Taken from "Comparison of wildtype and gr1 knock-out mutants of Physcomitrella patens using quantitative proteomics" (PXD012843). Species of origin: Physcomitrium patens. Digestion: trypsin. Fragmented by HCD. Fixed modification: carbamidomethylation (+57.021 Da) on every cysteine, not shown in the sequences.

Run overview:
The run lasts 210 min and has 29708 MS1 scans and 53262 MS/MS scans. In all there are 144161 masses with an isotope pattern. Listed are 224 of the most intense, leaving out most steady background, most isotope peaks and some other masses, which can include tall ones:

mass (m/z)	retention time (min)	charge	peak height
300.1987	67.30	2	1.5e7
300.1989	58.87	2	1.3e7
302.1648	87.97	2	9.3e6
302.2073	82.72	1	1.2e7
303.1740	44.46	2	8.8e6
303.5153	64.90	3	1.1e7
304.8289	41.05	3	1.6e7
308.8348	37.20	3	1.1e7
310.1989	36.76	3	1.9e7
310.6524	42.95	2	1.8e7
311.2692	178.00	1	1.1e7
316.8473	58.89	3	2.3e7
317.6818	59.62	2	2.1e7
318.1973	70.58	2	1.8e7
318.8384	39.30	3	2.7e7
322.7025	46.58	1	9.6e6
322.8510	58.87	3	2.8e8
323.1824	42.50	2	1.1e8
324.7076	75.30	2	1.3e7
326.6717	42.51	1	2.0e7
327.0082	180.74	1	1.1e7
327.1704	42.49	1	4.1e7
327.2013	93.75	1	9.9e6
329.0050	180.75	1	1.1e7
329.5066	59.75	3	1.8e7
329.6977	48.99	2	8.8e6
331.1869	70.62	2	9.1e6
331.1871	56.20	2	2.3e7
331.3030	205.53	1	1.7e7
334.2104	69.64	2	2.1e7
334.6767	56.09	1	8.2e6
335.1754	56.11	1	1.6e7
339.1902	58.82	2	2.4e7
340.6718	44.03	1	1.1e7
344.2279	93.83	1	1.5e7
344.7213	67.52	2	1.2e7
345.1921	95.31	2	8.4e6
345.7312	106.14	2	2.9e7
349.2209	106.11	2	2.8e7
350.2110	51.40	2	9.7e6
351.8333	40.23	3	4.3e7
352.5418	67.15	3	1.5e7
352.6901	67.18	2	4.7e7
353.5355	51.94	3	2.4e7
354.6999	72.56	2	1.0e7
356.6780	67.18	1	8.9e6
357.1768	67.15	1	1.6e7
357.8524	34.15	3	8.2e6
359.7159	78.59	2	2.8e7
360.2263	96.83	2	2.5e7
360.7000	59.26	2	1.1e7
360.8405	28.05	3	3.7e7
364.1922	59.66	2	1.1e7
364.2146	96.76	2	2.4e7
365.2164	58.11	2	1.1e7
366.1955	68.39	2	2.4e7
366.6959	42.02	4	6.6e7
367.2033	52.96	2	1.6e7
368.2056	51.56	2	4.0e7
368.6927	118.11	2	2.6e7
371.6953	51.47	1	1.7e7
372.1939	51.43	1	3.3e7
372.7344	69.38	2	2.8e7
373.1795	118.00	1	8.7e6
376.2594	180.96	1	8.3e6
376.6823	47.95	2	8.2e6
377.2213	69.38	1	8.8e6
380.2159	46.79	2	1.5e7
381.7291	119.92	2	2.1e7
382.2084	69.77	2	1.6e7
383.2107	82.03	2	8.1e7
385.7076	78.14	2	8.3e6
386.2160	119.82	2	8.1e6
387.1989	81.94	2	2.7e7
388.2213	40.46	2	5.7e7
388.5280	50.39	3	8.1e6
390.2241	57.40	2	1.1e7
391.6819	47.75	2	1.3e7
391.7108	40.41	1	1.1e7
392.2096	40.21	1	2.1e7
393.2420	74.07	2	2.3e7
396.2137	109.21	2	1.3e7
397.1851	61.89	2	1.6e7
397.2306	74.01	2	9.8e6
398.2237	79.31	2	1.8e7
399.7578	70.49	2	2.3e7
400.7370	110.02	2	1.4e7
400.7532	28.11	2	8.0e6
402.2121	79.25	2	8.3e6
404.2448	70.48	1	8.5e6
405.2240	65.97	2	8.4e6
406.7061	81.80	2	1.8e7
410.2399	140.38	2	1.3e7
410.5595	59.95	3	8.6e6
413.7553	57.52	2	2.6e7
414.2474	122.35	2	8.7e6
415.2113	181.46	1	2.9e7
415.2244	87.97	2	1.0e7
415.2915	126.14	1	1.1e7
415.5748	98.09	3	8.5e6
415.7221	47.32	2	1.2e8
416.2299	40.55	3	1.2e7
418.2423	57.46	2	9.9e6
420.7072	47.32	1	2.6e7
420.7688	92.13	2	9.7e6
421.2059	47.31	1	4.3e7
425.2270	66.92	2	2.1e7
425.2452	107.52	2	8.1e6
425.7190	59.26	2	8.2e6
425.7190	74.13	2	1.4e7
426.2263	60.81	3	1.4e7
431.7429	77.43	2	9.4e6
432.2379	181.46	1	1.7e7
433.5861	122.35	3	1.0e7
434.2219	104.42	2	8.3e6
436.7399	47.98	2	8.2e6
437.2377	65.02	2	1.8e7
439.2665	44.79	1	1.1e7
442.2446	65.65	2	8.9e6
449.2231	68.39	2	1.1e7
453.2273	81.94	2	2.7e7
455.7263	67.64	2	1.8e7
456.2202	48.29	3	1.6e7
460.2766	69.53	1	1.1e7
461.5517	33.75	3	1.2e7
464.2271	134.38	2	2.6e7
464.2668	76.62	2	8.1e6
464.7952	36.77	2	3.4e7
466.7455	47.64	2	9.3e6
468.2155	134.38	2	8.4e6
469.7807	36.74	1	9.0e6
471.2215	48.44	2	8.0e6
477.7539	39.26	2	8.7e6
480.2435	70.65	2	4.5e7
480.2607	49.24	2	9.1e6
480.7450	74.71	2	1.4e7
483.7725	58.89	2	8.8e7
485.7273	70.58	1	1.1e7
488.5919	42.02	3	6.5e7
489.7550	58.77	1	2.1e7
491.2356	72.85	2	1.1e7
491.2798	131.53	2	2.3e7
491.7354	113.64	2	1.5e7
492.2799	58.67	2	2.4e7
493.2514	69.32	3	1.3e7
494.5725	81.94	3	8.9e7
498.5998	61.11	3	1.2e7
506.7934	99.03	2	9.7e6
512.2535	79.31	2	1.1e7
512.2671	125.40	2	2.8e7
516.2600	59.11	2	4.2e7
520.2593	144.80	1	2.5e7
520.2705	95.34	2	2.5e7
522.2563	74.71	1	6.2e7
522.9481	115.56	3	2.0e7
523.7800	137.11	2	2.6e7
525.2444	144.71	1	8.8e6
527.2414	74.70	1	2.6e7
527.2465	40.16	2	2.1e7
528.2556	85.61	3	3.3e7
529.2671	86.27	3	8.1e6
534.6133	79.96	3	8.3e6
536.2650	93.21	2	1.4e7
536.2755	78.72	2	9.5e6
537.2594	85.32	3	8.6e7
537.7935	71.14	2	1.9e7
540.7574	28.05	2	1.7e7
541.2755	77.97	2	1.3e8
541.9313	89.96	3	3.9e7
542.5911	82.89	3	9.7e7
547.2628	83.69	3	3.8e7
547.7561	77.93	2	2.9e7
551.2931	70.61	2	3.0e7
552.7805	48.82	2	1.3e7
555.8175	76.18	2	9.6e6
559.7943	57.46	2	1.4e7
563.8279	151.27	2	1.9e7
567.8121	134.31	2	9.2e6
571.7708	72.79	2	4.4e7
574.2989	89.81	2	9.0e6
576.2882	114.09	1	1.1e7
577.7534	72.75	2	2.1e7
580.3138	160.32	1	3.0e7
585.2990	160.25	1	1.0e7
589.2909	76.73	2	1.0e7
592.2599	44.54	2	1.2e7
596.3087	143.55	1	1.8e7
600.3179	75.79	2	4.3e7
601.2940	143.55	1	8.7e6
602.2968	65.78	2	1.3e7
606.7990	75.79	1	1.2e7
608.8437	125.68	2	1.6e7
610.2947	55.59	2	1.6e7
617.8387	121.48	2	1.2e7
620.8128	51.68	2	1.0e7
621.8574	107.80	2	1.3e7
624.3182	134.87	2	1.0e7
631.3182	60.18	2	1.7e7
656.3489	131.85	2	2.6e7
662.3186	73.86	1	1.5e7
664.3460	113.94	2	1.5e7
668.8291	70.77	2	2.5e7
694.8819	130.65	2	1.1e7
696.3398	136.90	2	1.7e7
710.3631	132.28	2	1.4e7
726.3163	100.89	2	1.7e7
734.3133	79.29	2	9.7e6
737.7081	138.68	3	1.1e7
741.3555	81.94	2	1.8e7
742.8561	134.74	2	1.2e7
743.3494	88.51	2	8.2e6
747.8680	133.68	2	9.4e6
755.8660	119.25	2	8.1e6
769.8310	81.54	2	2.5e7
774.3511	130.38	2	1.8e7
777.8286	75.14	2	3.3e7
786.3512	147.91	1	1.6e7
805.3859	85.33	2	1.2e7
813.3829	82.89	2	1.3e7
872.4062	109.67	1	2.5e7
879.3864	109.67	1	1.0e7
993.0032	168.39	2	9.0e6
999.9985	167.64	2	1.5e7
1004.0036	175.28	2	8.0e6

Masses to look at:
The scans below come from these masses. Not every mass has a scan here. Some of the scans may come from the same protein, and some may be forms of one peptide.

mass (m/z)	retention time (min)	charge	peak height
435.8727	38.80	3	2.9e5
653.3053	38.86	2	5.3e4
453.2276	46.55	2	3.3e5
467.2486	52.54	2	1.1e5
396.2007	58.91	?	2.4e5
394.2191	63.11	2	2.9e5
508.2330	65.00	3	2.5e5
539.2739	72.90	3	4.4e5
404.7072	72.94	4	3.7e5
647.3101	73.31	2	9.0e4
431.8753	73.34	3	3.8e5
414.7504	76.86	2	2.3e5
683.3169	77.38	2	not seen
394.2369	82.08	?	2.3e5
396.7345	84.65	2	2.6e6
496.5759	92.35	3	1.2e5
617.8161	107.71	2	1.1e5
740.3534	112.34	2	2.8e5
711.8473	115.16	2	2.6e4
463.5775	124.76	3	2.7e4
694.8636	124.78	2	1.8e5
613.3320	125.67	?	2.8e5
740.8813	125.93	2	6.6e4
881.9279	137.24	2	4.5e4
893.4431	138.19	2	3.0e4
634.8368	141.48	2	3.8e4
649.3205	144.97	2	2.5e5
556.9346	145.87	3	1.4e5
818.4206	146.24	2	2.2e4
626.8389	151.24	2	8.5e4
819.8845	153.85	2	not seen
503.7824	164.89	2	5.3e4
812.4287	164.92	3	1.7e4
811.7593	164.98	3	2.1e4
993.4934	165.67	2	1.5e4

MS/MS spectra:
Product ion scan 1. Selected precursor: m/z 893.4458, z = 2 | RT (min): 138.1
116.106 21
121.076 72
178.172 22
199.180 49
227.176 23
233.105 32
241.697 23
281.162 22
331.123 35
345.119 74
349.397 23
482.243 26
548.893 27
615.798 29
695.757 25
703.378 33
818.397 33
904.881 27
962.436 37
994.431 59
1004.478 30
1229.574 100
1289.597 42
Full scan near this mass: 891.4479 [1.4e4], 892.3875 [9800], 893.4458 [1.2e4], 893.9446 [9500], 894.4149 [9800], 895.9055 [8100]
Rank 1: ILSAGDPGAWDEGGVSVR, probability 0.90
Ion assignments: y7 703.378; y8 818.397; y9 1004.478; y12 1229.574; b2 227.176; a2 199.180; int. SAGD 331.123

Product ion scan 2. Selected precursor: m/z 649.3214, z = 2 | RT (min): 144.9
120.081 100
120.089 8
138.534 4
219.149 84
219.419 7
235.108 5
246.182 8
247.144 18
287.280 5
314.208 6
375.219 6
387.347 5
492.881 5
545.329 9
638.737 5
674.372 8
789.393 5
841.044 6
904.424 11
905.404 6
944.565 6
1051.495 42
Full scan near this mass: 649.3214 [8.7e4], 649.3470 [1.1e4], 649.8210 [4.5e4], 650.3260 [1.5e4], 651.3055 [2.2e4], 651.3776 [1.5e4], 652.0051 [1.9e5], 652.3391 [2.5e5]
Rank 1: FVFDDEGLEVK, probability 0.99
Ion assignments: y2 246.182; y3 375.219; y5 545.329; y6 674.372; y7 789.393; y8 904.424; y9 1051.495; b2 247.144; b8-H2O 905.404; a2 219.149; F immonium 120.081

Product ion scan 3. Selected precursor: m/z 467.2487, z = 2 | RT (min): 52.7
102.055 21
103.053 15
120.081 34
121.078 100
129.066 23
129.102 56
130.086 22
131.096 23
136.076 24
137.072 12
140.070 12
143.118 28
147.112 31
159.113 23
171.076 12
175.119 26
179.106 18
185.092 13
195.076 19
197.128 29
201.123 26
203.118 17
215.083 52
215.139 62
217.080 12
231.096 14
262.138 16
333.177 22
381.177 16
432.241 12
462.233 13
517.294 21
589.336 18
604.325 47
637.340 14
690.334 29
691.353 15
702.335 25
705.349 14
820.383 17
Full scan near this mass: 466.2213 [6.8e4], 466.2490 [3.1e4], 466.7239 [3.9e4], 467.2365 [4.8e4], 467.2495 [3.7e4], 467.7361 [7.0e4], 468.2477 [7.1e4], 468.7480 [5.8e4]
Rank 1: ETVSAIADK, probability 0.90
Ion assignments: y1 147.112; y2 262.138; y3 333.177; y5 517.294; y6 604.325; b2 231.096; y1-H2O 129.102; y1-NH3 130.086; a1 102.055

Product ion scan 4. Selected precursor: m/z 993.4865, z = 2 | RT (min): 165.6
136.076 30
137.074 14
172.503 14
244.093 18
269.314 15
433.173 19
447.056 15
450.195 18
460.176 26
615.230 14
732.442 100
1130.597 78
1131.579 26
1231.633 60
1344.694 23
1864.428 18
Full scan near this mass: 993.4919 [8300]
Rank 1: EGGAYYITPEGDPSILFR as its M+1 isotope, probability 0.90
Ion assignments: y6 732.442; y10 1130.597; y11 1231.633; b3 244.093; b5-H2O 460.176; Y immonium 136.076

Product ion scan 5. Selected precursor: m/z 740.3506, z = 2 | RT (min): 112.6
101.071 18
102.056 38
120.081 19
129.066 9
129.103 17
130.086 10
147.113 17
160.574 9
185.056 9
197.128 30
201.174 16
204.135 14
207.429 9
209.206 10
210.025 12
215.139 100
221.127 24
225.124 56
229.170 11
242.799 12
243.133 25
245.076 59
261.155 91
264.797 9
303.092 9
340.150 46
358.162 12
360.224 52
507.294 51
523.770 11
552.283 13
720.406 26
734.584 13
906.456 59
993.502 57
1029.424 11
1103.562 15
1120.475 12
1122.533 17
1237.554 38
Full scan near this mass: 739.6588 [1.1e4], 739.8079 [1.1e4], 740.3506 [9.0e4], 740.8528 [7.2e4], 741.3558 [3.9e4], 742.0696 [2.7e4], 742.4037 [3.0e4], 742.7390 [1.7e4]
Rank 1: ELDESGENVFVGGK, probability 0.99
Ion assignments: y1 147.113; y2 204.135; y3 261.155; y4 360.224; y5 507.294; y7 720.406; y9 906.456; y10 993.502; y11 1122.533; y12 1237.554; b2 243.133; b3 358.162; b10 1120.475; y1-H2O 129.103; y1-NH3 130.086; b2-H2O 225.124; b3-H2O 340.150; a1 102.056; a2 215.139; int. DE 245.076; F immonium 120.081

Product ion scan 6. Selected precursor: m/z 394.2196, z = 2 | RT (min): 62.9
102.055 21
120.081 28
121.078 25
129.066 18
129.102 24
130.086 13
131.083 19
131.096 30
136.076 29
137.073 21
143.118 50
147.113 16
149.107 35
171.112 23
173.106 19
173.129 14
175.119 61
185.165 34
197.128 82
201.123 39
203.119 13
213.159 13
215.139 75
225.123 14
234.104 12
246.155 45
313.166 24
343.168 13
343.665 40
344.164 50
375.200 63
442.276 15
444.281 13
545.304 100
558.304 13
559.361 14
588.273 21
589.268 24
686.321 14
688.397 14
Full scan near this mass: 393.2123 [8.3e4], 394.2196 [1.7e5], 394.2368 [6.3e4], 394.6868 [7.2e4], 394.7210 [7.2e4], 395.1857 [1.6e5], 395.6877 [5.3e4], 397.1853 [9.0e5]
Rank 1: EIGLEAR, probability 0.90
Ion assignments: y1 175.119; y2 246.155; y3 375.200; y5 545.304; b2-H2O 225.123; a1 102.055; a2 215.139

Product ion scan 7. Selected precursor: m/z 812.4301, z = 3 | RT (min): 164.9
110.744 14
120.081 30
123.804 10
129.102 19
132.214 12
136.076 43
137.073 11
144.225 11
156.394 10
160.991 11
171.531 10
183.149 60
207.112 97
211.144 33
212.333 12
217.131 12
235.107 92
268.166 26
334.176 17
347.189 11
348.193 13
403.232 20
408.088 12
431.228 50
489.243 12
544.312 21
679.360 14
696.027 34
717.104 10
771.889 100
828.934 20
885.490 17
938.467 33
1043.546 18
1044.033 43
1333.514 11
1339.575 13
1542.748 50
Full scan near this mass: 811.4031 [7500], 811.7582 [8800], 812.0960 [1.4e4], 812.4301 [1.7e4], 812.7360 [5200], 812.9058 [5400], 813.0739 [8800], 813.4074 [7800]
Rank 1: SFLPLGYIPQEEIKNELDAEK as its M+2 isotope, probability 0.85; alternatively other, probability 0.15
Ion assignments: y3 347.189; y13 1542.748; y13++ 771.889; y16++ 938.467; y18++ 1043.546; y18+++ 696.027; b2 235.107; b3 348.193; b18++ 1044.033; y1-H2O 129.102; a2 207.112; int. LP-CO 183.149; int. LP 211.144; int. PLG 268.166; int. LGY 334.176; int. PLGY 431.228; int. PLGYI 544.312; F immonium 120.081; Y immonium 136.076

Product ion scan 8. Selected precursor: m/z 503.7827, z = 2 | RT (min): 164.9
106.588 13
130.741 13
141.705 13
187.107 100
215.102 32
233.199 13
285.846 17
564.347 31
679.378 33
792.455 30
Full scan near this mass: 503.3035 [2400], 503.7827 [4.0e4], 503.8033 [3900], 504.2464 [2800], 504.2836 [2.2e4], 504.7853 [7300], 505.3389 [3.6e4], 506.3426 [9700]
Rank 1: DVLDYLIR, probability 0.90
Ion assignments: y4 564.347; y5 679.378; y6 792.455; b2 215.102; a2 187.107

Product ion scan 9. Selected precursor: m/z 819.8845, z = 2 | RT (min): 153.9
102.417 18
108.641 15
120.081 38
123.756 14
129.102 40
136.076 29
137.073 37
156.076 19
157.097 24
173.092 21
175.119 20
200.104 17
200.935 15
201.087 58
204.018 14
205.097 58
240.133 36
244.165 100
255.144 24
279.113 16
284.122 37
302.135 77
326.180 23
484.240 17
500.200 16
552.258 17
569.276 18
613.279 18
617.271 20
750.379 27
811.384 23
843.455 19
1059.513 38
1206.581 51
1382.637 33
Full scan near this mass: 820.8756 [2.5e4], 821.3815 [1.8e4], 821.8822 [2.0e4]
Rank 1: AETMFSELIEEDPK, probability 0.99
Ion assignments: y2 244.165; y5 617.271; y7 843.455; y9 1059.513; y10 1206.581; b2 201.087; b3 302.135; y1-H2O 129.102; b3-H2O 284.122; a2 173.092; p-NH3++ 811.384; int. MF 279.113; F immonium 120.081

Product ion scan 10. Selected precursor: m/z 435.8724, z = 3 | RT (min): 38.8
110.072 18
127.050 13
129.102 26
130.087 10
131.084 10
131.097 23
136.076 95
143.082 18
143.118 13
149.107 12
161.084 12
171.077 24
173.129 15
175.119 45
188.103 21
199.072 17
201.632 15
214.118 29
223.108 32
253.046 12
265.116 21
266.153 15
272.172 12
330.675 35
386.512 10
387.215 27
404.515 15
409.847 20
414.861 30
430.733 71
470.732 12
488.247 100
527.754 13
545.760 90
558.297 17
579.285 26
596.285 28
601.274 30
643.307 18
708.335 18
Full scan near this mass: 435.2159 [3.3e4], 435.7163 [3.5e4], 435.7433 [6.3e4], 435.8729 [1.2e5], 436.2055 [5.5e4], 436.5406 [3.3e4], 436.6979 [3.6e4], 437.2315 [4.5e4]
Rank 1: NTDDSLEEARR, probability 0.99
Ion assignments: y1 175.119; y3++ 201.632; y4++ 266.153; y5++ 330.675; y6++ 387.215; y7++ 430.733; y8++ 488.247; y9++ 545.760; y10++ 596.285; b2-NH3 199.072; a2 188.103

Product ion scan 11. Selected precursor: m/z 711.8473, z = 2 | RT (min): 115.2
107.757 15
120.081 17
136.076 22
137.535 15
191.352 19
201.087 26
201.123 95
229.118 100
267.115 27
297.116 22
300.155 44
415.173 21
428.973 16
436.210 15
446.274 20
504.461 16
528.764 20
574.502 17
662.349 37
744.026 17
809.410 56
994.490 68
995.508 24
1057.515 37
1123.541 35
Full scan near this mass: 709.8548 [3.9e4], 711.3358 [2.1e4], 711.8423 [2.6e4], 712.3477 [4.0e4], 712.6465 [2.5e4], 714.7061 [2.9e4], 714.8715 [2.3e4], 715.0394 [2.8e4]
Rank 1: DLAEGQFSEATVR, probability 0.99
Ion assignments: y4 446.274; y6 662.349; y7 809.410; y9 994.490; y10 1123.541; b2 229.118; b3 300.155; a2 201.123; int. AE 201.087; F immonium 120.081

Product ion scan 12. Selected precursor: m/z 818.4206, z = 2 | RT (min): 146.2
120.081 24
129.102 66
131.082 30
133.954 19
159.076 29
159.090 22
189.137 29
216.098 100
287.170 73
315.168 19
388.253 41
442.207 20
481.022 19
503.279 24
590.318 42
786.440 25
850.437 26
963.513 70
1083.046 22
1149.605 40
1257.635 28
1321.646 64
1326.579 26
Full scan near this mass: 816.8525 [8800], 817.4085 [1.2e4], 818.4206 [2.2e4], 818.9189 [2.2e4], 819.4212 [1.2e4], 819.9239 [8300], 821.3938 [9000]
Rank 1: SAGVGDSVLM[+15.9949]LSDGLAK, probability 0.99
Ion assignments: y4 388.253; y5 503.279; y6 590.318; y8 850.437; y9 963.513; y11 1149.605; y13 1321.646; b2 159.076; b3 216.098; b4 315.168; y1-H2O 129.102; a2 131.082; a4 287.170

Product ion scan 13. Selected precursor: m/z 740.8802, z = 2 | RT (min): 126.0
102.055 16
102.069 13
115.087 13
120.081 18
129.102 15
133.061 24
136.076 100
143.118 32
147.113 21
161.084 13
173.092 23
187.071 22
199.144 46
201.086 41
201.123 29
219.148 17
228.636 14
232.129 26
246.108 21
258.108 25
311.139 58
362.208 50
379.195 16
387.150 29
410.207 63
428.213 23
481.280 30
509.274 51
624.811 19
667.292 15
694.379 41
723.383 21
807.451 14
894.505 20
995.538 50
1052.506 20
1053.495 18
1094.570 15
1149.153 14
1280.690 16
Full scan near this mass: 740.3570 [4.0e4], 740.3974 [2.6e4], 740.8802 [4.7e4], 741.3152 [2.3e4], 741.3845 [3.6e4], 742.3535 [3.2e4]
Rank 1: AEGEVTSIN[+0.9840]GVYLK, probability 0.90
Ion assignments: y1 147.113; y6 694.379; y7 807.451; y8 894.505; y9 995.538; y12 1280.690; b2 201.086; b3 258.108; b4 387.150; y1-H2O 129.102; a2 173.092; E immonium 102.055; Y immonium 136.076

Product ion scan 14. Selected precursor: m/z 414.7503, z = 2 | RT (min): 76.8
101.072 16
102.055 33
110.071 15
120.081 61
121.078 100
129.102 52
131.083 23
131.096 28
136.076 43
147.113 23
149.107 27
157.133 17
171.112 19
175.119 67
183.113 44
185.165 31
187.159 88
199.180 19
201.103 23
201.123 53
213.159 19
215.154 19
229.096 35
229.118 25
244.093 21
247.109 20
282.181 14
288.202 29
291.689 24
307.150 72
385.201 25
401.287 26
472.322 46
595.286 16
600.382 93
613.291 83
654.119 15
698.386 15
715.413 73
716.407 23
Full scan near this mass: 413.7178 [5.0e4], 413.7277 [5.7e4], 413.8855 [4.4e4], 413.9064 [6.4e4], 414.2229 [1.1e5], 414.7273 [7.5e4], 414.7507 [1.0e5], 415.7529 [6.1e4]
Rank 1: LDQALIR, probability 0.70; alternatively LDQALLR, probability 0.25
Ion assignments under the best match: y1 175.119; y2 288.202; y3 401.287; y4 472.322; y5 600.382; y6 715.413; b2 229.118; y6-NH3 698.386; a2 201.123; Q immonium 101.072

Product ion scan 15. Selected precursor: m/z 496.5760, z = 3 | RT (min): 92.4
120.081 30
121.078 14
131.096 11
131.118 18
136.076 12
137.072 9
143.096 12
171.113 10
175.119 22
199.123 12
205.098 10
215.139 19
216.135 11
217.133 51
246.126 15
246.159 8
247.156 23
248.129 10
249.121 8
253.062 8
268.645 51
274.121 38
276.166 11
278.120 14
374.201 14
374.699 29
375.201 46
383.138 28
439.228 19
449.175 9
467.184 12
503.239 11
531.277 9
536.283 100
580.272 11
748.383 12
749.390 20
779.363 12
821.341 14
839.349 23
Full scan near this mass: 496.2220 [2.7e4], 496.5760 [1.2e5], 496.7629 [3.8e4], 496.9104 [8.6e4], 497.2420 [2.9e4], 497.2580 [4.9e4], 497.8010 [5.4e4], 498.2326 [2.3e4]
Rank 1: EHAELGSDLPYTR, probability 0.99
Ion assignments: y1 175.119; y2 276.166; y3 439.228; y4 536.283; y4++ 268.645; b4 467.184; b5 580.272; b8 839.349; b4-H2O 449.175; b8-H2O 821.341; Y immonium 136.076

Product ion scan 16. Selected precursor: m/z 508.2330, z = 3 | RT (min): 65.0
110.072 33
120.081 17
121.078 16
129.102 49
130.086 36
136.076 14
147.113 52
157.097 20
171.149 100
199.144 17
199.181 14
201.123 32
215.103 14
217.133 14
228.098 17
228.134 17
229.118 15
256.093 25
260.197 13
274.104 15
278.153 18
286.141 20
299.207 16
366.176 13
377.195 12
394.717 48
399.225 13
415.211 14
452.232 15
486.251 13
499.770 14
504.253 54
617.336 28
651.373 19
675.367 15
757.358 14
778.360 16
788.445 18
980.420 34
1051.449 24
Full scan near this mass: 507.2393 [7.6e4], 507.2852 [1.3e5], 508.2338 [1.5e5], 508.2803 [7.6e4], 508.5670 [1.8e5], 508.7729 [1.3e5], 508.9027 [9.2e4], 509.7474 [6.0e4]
Rank 1: VVDGTASDEYAHMK, probability 0.99
Ion assignments: y1 147.113; y2 278.153; y3 415.211; y4 486.251; y6 778.360; y8 980.420; y9 1051.449; b2 199.144; y1-H2O 129.102; y1-NH3 130.086; a2 171.149; int. DGT-H2O 256.093; int. DGT 274.104; H immonium 110.072; Y immonium 136.076
Probable second peptide in the scan: VGELIGGSQR, charge 2, m/z 508.28; its peaks: b2 157.097; b3 286.141; b4 399.225; y5 504.253; y6 617.336

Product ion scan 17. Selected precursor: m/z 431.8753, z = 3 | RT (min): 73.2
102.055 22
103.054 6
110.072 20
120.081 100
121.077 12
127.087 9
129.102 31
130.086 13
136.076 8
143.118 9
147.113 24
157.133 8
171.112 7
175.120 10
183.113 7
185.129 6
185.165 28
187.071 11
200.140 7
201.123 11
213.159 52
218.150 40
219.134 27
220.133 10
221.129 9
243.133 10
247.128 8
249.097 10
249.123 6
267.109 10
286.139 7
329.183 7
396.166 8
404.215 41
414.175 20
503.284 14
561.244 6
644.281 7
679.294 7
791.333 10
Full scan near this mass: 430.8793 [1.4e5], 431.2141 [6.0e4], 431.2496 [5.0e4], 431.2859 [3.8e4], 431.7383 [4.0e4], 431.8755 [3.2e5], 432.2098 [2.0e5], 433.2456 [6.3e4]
Rank 1: FEHFTEVGEAK, probability 0.99
Ion assignments: y1 147.113; y2 218.150; y4 404.215; y5 503.284; b3 414.175; b4 561.244; b6 791.333; b6++ 396.166; y1-H2O 129.102; y1-NH3 130.086; y2-H2O 200.140; y2-NH3 201.123; y3-H2O 329.183; b5-H2O 644.281; a2 249.123; int. GE 187.071; int. EH-H2O 249.097; int. EH 267.109; int. EVG 286.139; E immonium 102.055; H immonium 110.072; F immonium 120.081

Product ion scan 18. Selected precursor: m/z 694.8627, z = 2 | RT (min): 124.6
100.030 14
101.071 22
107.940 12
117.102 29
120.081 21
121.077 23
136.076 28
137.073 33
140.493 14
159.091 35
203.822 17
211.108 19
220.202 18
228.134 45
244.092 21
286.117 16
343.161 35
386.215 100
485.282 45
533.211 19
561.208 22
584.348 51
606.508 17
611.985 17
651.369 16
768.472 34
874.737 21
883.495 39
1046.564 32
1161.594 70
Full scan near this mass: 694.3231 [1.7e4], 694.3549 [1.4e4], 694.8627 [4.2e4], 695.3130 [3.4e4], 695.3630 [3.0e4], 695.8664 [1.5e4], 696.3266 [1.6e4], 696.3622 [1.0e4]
Rank 1: VQDYDALVVPGGR, probability 0.99
Ion assignments: y4 386.215; y5 485.282; y6 584.348; y8 768.472; y9 883.495; y10 1046.564; y11 1161.594; b2 228.134; b3 343.161; b2-NH3 211.108; int. QD 244.092; Q immonium 101.071; Y immonium 136.076

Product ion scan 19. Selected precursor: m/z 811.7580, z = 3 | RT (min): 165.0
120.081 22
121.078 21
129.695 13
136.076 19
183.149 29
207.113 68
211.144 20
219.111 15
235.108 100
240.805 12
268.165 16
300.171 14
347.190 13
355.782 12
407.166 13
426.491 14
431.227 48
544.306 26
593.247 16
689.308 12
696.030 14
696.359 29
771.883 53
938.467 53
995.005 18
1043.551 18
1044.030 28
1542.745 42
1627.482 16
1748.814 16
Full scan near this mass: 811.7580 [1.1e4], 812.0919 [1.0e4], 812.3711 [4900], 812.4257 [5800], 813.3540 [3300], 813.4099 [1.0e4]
Rank 1: SFLPLGYIPQEEIKNELDAEK, probability 0.90
Ion assignments: y3 347.190; y13 1542.745; y13++ 771.883; y16++ 938.467; y17++ 995.005; b2 235.108; b18++ 1044.030; a2 207.113; int. LP-CO 183.149; int. LP 211.144; int. PLG 268.165; int. PLGY 431.227; int. PLGYI 544.306; F immonium 120.081; Y immonium 136.076

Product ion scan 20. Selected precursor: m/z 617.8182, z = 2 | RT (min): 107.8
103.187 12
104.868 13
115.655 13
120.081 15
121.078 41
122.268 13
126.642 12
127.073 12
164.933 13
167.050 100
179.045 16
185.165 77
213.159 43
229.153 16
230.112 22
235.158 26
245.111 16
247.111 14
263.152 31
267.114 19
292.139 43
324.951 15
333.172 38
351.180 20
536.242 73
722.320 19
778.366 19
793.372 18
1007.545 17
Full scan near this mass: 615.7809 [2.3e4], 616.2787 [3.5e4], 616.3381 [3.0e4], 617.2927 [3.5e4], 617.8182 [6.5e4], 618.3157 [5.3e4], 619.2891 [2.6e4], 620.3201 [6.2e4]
Rank 1: LVTGAAWPGHPE, probability 0.85; alternatively other, probability 0.15
Ion assignments: y2 245.111; y5 536.242; y6 722.320; b2 213.159; a2 185.165; int. TGA 230.112; int. PGH 292.139

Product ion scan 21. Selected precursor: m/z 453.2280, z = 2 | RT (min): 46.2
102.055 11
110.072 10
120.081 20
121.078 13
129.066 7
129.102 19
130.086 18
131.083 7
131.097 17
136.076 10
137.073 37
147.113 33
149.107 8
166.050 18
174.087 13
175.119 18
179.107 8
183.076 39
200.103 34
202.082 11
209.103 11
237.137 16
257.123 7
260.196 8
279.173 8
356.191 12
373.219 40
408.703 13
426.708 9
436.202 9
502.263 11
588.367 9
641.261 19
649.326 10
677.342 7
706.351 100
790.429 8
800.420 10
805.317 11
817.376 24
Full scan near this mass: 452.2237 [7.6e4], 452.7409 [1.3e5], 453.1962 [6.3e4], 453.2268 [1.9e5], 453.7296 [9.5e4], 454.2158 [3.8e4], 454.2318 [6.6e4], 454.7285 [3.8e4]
Rank 1: AQGFEPTR, probability 0.99
Ion assignments: y1 175.119; y3 373.219; y4 502.263; y5 649.326; y6 706.351; b2 200.103; b3 257.123; y3-NH3 356.191; y7-NH3 817.376; y7-H2O++ 408.703; b2-NH3 183.076; E immonium 102.055; F immonium 120.081

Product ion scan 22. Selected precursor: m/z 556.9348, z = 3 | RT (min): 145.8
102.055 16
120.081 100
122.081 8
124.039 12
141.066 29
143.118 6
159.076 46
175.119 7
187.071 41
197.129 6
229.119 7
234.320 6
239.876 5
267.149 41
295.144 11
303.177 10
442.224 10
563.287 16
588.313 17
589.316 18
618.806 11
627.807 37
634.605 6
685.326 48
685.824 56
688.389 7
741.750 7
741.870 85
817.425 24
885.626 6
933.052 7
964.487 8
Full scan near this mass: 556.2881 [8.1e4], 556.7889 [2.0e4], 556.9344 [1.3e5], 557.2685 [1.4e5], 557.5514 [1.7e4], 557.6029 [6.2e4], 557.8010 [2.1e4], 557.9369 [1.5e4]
Rank 1: GELDELEREEFFR, probability 0.99
Ion assignments: y1 175.119; y6++ 442.224; y8++ 563.287; y9++ 627.807; y10++ 685.326; y11++ 741.870; b2 187.071; y9-H2O++ 618.806; a2 159.076; int. LD 229.119; int. FF-CO 267.149; int. FF 295.144; E immonium 102.055; F immonium 120.081; y10++ isotope 685.824

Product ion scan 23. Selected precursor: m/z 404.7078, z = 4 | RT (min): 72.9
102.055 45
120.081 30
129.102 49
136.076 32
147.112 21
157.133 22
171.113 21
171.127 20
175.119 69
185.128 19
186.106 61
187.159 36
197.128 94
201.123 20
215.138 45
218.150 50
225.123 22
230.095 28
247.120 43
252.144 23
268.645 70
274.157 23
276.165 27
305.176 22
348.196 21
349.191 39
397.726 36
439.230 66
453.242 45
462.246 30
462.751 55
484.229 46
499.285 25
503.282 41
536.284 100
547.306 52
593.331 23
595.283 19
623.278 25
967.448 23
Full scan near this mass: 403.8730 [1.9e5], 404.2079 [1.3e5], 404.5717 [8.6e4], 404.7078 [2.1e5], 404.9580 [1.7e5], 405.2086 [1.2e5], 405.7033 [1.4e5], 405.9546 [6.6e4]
Relative to scan 15, this peptide measures about 128.10 Da heavier. The peaks in common include scan 15's y1, y2, y3, y4 and y4++. Shifted by that mass: that scan's b4 to 595.283 (b5 here), b8 to 967.448 (b9 here).
Rank 1: KEHAELGSDLPYTR, probability 0.90
Ion assignments: y1 175.119; y2 276.165; y3 439.230; y4 536.284; y4++ 268.645; b5 595.283; b9 967.448; b9++ 484.229; E immonium 102.055; Y immonium 136.076

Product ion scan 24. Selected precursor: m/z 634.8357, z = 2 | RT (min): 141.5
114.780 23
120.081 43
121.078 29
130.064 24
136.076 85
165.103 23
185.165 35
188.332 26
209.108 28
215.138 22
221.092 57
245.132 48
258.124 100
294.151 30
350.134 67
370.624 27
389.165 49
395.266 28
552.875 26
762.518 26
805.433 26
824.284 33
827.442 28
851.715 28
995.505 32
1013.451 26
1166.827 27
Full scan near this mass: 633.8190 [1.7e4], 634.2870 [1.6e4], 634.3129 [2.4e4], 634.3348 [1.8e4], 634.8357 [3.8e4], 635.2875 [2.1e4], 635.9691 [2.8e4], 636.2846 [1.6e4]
Rank 1: YGEIIDAVIM[+15.9949]K as its M+1 isotope, probability 0.45; alternatively other, probability 0.55
Ion assignments: y2 294.151; y7 805.433; b2 221.092; b3 350.134; Y immonium 136.076

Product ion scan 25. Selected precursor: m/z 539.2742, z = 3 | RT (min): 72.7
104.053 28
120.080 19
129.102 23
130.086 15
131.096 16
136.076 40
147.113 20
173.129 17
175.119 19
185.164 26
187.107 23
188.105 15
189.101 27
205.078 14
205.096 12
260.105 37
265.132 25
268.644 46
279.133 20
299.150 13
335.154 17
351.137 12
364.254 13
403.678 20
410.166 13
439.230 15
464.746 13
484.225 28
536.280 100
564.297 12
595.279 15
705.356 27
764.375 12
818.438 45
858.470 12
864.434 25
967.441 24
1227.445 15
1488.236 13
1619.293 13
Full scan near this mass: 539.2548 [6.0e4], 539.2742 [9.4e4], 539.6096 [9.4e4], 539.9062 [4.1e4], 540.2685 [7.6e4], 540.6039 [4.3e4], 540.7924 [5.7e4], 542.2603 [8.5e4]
Same neutral mass as scan 23, at another charge and at about the same time. Shared peaks include that scan's b5, b9, b9++, y1, y3, y4 and y4++.
Rank 1: KEHAELGSDLPYTR, probability 0.90
Ion assignments: y1 175.119; y3 439.230; y4 536.280; y4++ 268.644; b5 595.279; b9 967.441; b9++ 484.225; b3-H2O++ 189.101; Y immonium 136.076

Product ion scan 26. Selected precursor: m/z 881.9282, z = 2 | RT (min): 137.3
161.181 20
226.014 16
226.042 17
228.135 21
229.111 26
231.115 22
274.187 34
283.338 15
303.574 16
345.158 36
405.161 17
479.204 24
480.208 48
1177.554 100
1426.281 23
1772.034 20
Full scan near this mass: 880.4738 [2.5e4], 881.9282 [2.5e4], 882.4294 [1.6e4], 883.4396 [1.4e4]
Rank 1: VMNLQPSEAEAGFDVR, probability 0.85; alternatively other, probability 0.15
Ion assignments: y2 274.187; y11 1177.554; b2 231.115; b3 345.158; int. NL 228.135

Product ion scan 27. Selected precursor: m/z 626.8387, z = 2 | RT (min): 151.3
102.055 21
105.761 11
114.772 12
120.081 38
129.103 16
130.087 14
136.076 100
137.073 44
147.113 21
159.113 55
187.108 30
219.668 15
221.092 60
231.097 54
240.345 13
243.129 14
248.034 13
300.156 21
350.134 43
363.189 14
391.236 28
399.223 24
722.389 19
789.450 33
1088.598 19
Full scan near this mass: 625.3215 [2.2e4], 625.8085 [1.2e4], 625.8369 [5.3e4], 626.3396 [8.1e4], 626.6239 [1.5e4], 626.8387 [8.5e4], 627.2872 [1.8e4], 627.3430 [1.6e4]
Rank 1: YGEIIDAVIMK as its M+1 isotope, probability 0.99
Ion assignments: y1 147.113; y3 391.236; y7 789.450; y10 1088.598; b2 221.092; b3 350.134; y1-H2O 129.103; y1-NH3 130.087; int. GEI 300.156; int. IDAV 399.223; E immonium 102.055; Y immonium 136.076

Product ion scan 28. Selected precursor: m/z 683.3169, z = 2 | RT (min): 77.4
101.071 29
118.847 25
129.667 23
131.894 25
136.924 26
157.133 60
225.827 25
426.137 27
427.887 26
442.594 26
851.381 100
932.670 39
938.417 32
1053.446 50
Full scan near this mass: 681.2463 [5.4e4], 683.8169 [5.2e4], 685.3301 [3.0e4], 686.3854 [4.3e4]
Rank 1: AIQDSPGGGYMGGR, probability 0.60; alternatively other, probability 0.40
Ion assignments: y9 851.381; y10 938.417; y11 1053.446; a2 157.133; Q immonium 101.071

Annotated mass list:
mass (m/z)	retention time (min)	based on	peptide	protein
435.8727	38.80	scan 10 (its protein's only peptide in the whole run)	NTDDSLEEARR	Uncharacterized protein (A0A2K1IDB4) (rests on one peptide)
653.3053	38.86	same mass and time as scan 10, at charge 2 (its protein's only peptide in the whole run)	NTDDSLEEARR	Uncharacterized protein (A0A2K1IDB4) (rests on one peptide)
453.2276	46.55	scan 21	AQGFEPTR	N-acyl-aliphatic-L-amino acid amidohydrolase (A9S286)
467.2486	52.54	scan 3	ETVSAIADK	a variant or close relative of GS catalytic domain-containing protein (A0A2K1LAP0)
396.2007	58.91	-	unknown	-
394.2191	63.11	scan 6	EIGLEAR	N-acyl-aliphatic-L-amino acid amidohydrolase (A9S286)
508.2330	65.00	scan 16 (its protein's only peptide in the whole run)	VVDGTASDEYAHMK	Glucosamine/galactosamine-6-phosphate isomerase domain-containing protein (A0A2K1IH55) (rests on one peptide)
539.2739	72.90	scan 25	KEHAELGSDLPYTR	Complex III subunit VII (A9TET2)
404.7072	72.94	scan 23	KEHAELGSDLPYTR	Complex III subunit VII (A9TET2)
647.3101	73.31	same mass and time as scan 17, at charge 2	FEHFTEVGEAK	Uncharacterized protein (A9TN49)
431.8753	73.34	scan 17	FEHFTEVGEAK	Uncharacterized protein (A9TN49)
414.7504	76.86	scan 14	LDQALIR (I or L uncertain)	AAA+ ATPase domain-containing protein (A0A2K1JXD7)
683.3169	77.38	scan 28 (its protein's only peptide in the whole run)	AIQDSPGGGYMGGR (uncertain)	RRM domain-containing protein (A0A2K1KNV9), if the peptide is right (rests on one peptide)
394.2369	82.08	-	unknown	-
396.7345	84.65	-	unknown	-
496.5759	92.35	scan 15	EHAELGSDLPYTR	Complex III subunit VII (A9TET2)
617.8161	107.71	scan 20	LVTGAAWPGHPE	DJ-1/PfpI domain-containing protein (A9T0G4)
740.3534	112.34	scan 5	ELDESGENVFVGGK	DUF3119 family protein (A9SGC1)
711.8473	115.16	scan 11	DLAEGQFSEATVR	Uncharacterized protein (A0A2K1L0J5)
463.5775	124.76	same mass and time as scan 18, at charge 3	VQDYDALVVPGGR	DJ-1/PfpI domain-containing protein (A9T0G4)
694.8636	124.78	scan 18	VQDYDALVVPGGR	DJ-1/PfpI domain-containing protein (A9T0G4)
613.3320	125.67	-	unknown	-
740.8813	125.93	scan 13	AEGEVTSIN[+0.9840]GVYLK	N-acyl-aliphatic-L-amino acid amidohydrolase (A9S286)
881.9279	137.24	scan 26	VMNLQPSEAEAGFDVR	N-acyl-aliphatic-L-amino acid amidohydrolase (A9S286)
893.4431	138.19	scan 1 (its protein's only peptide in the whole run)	ILSAGDPGAWDEGGVSVR	Glycosyl hydrolase family 32 N-terminal domain-containing protein (A9SAS7) (rests on one peptide)
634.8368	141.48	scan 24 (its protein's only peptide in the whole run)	YGEIIDAVIM[+15.9949]K as its M+1 isotope (only a guess)	RRM domain-containing protein (A0A2K1KNV9), if the peptide is right (rests on one peptide)
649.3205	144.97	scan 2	FVFDDEGLEVK	DUF3119 family protein (A9SGC1)
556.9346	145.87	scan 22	GELDELEREEFFR	Uncharacterized protein (A9TN49)
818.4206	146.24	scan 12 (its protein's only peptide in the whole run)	SAGVGDSVLM[+15.9949]LSDGLAK	Glutaredoxin-dependent peroxiredoxin (A0A2K1JL46) (rests on one peptide)
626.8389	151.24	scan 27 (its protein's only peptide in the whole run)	YGEIIDAVIMK as its M+1 isotope	RRM domain-containing protein (A0A2K1KNV9) (rests on one peptide)
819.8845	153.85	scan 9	AETMFSELIEEDPK	Uncharacterized protein (A0A2K1L0J5)
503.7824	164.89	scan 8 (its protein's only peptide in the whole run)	DVLDYLIR	Spermatogenesis-associated protein 20-like TRX domain-containing protein (A0A7I4D8I7) (rests on one peptide)
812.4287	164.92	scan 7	SFLPLGYIPQEEIKNELDAEK as its M+2 isotope	CRAL-TRIO domain-containing protein (A0A2K1KAX3)
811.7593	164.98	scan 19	SFLPLGYIPQEEIKNELDAEK	CRAL-TRIO domain-containing protein (A0A2K1KAX3)
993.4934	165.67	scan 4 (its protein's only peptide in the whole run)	EGGAYYITPEGDPSILFR as its M+1 isotope	Spermatogenesis-associated protein 20-like TRX domain-containing protein (A0A7I4D8I7) (rests on one peptide)

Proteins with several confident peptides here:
- Scans 2 and 5: 2 peptides of DUF3119 family protein (LOC112284797, A9SGC1). These scans cover residues 131-141 and 145-158 of its 223 residues.
- Scans 4 and 8: 2 peptides of Spermatogenesis-associated protein 20-like TRX domain-containing protein (LOC112280049, A0A7I4D8I7). These scans cover residues 396-403 and 649-666 of its 908 residues.
- Scans 6, 13, 21 and 26: 4 peptides of N-acyl-aliphatic-L-amino acid amidohydrolase (LOC112284932, A9S286). These scans cover residues 64-70, 150-157, 263-276 and 286-301 of its 443 residues.
- Scans 9 and 11: 2 peptides of Uncharacterized protein (LOC112293384, A0A2K1L0J5). These scans cover residues 120-133 and 288-300 of its 332 residues.
- Scans 15, 23 and 25: 2 peptides of Complex III subunit VII (LOC112277179, A9TET2). These scans cover residues 109-122 of its 125 residues.
- Scans 17 and 22: 2 peptides of Uncharacterized protein (LOC112283595, A9TN49). These scans cover residues 111-121 and 192-204 of its 249 residues.
- Scans 18 and 20: 2 peptides of DJ-1/PfpI domain-containing protein (LOC112287601, A9T0G4). These scans cover residues 169-180 and 272-284 of its 388 residues.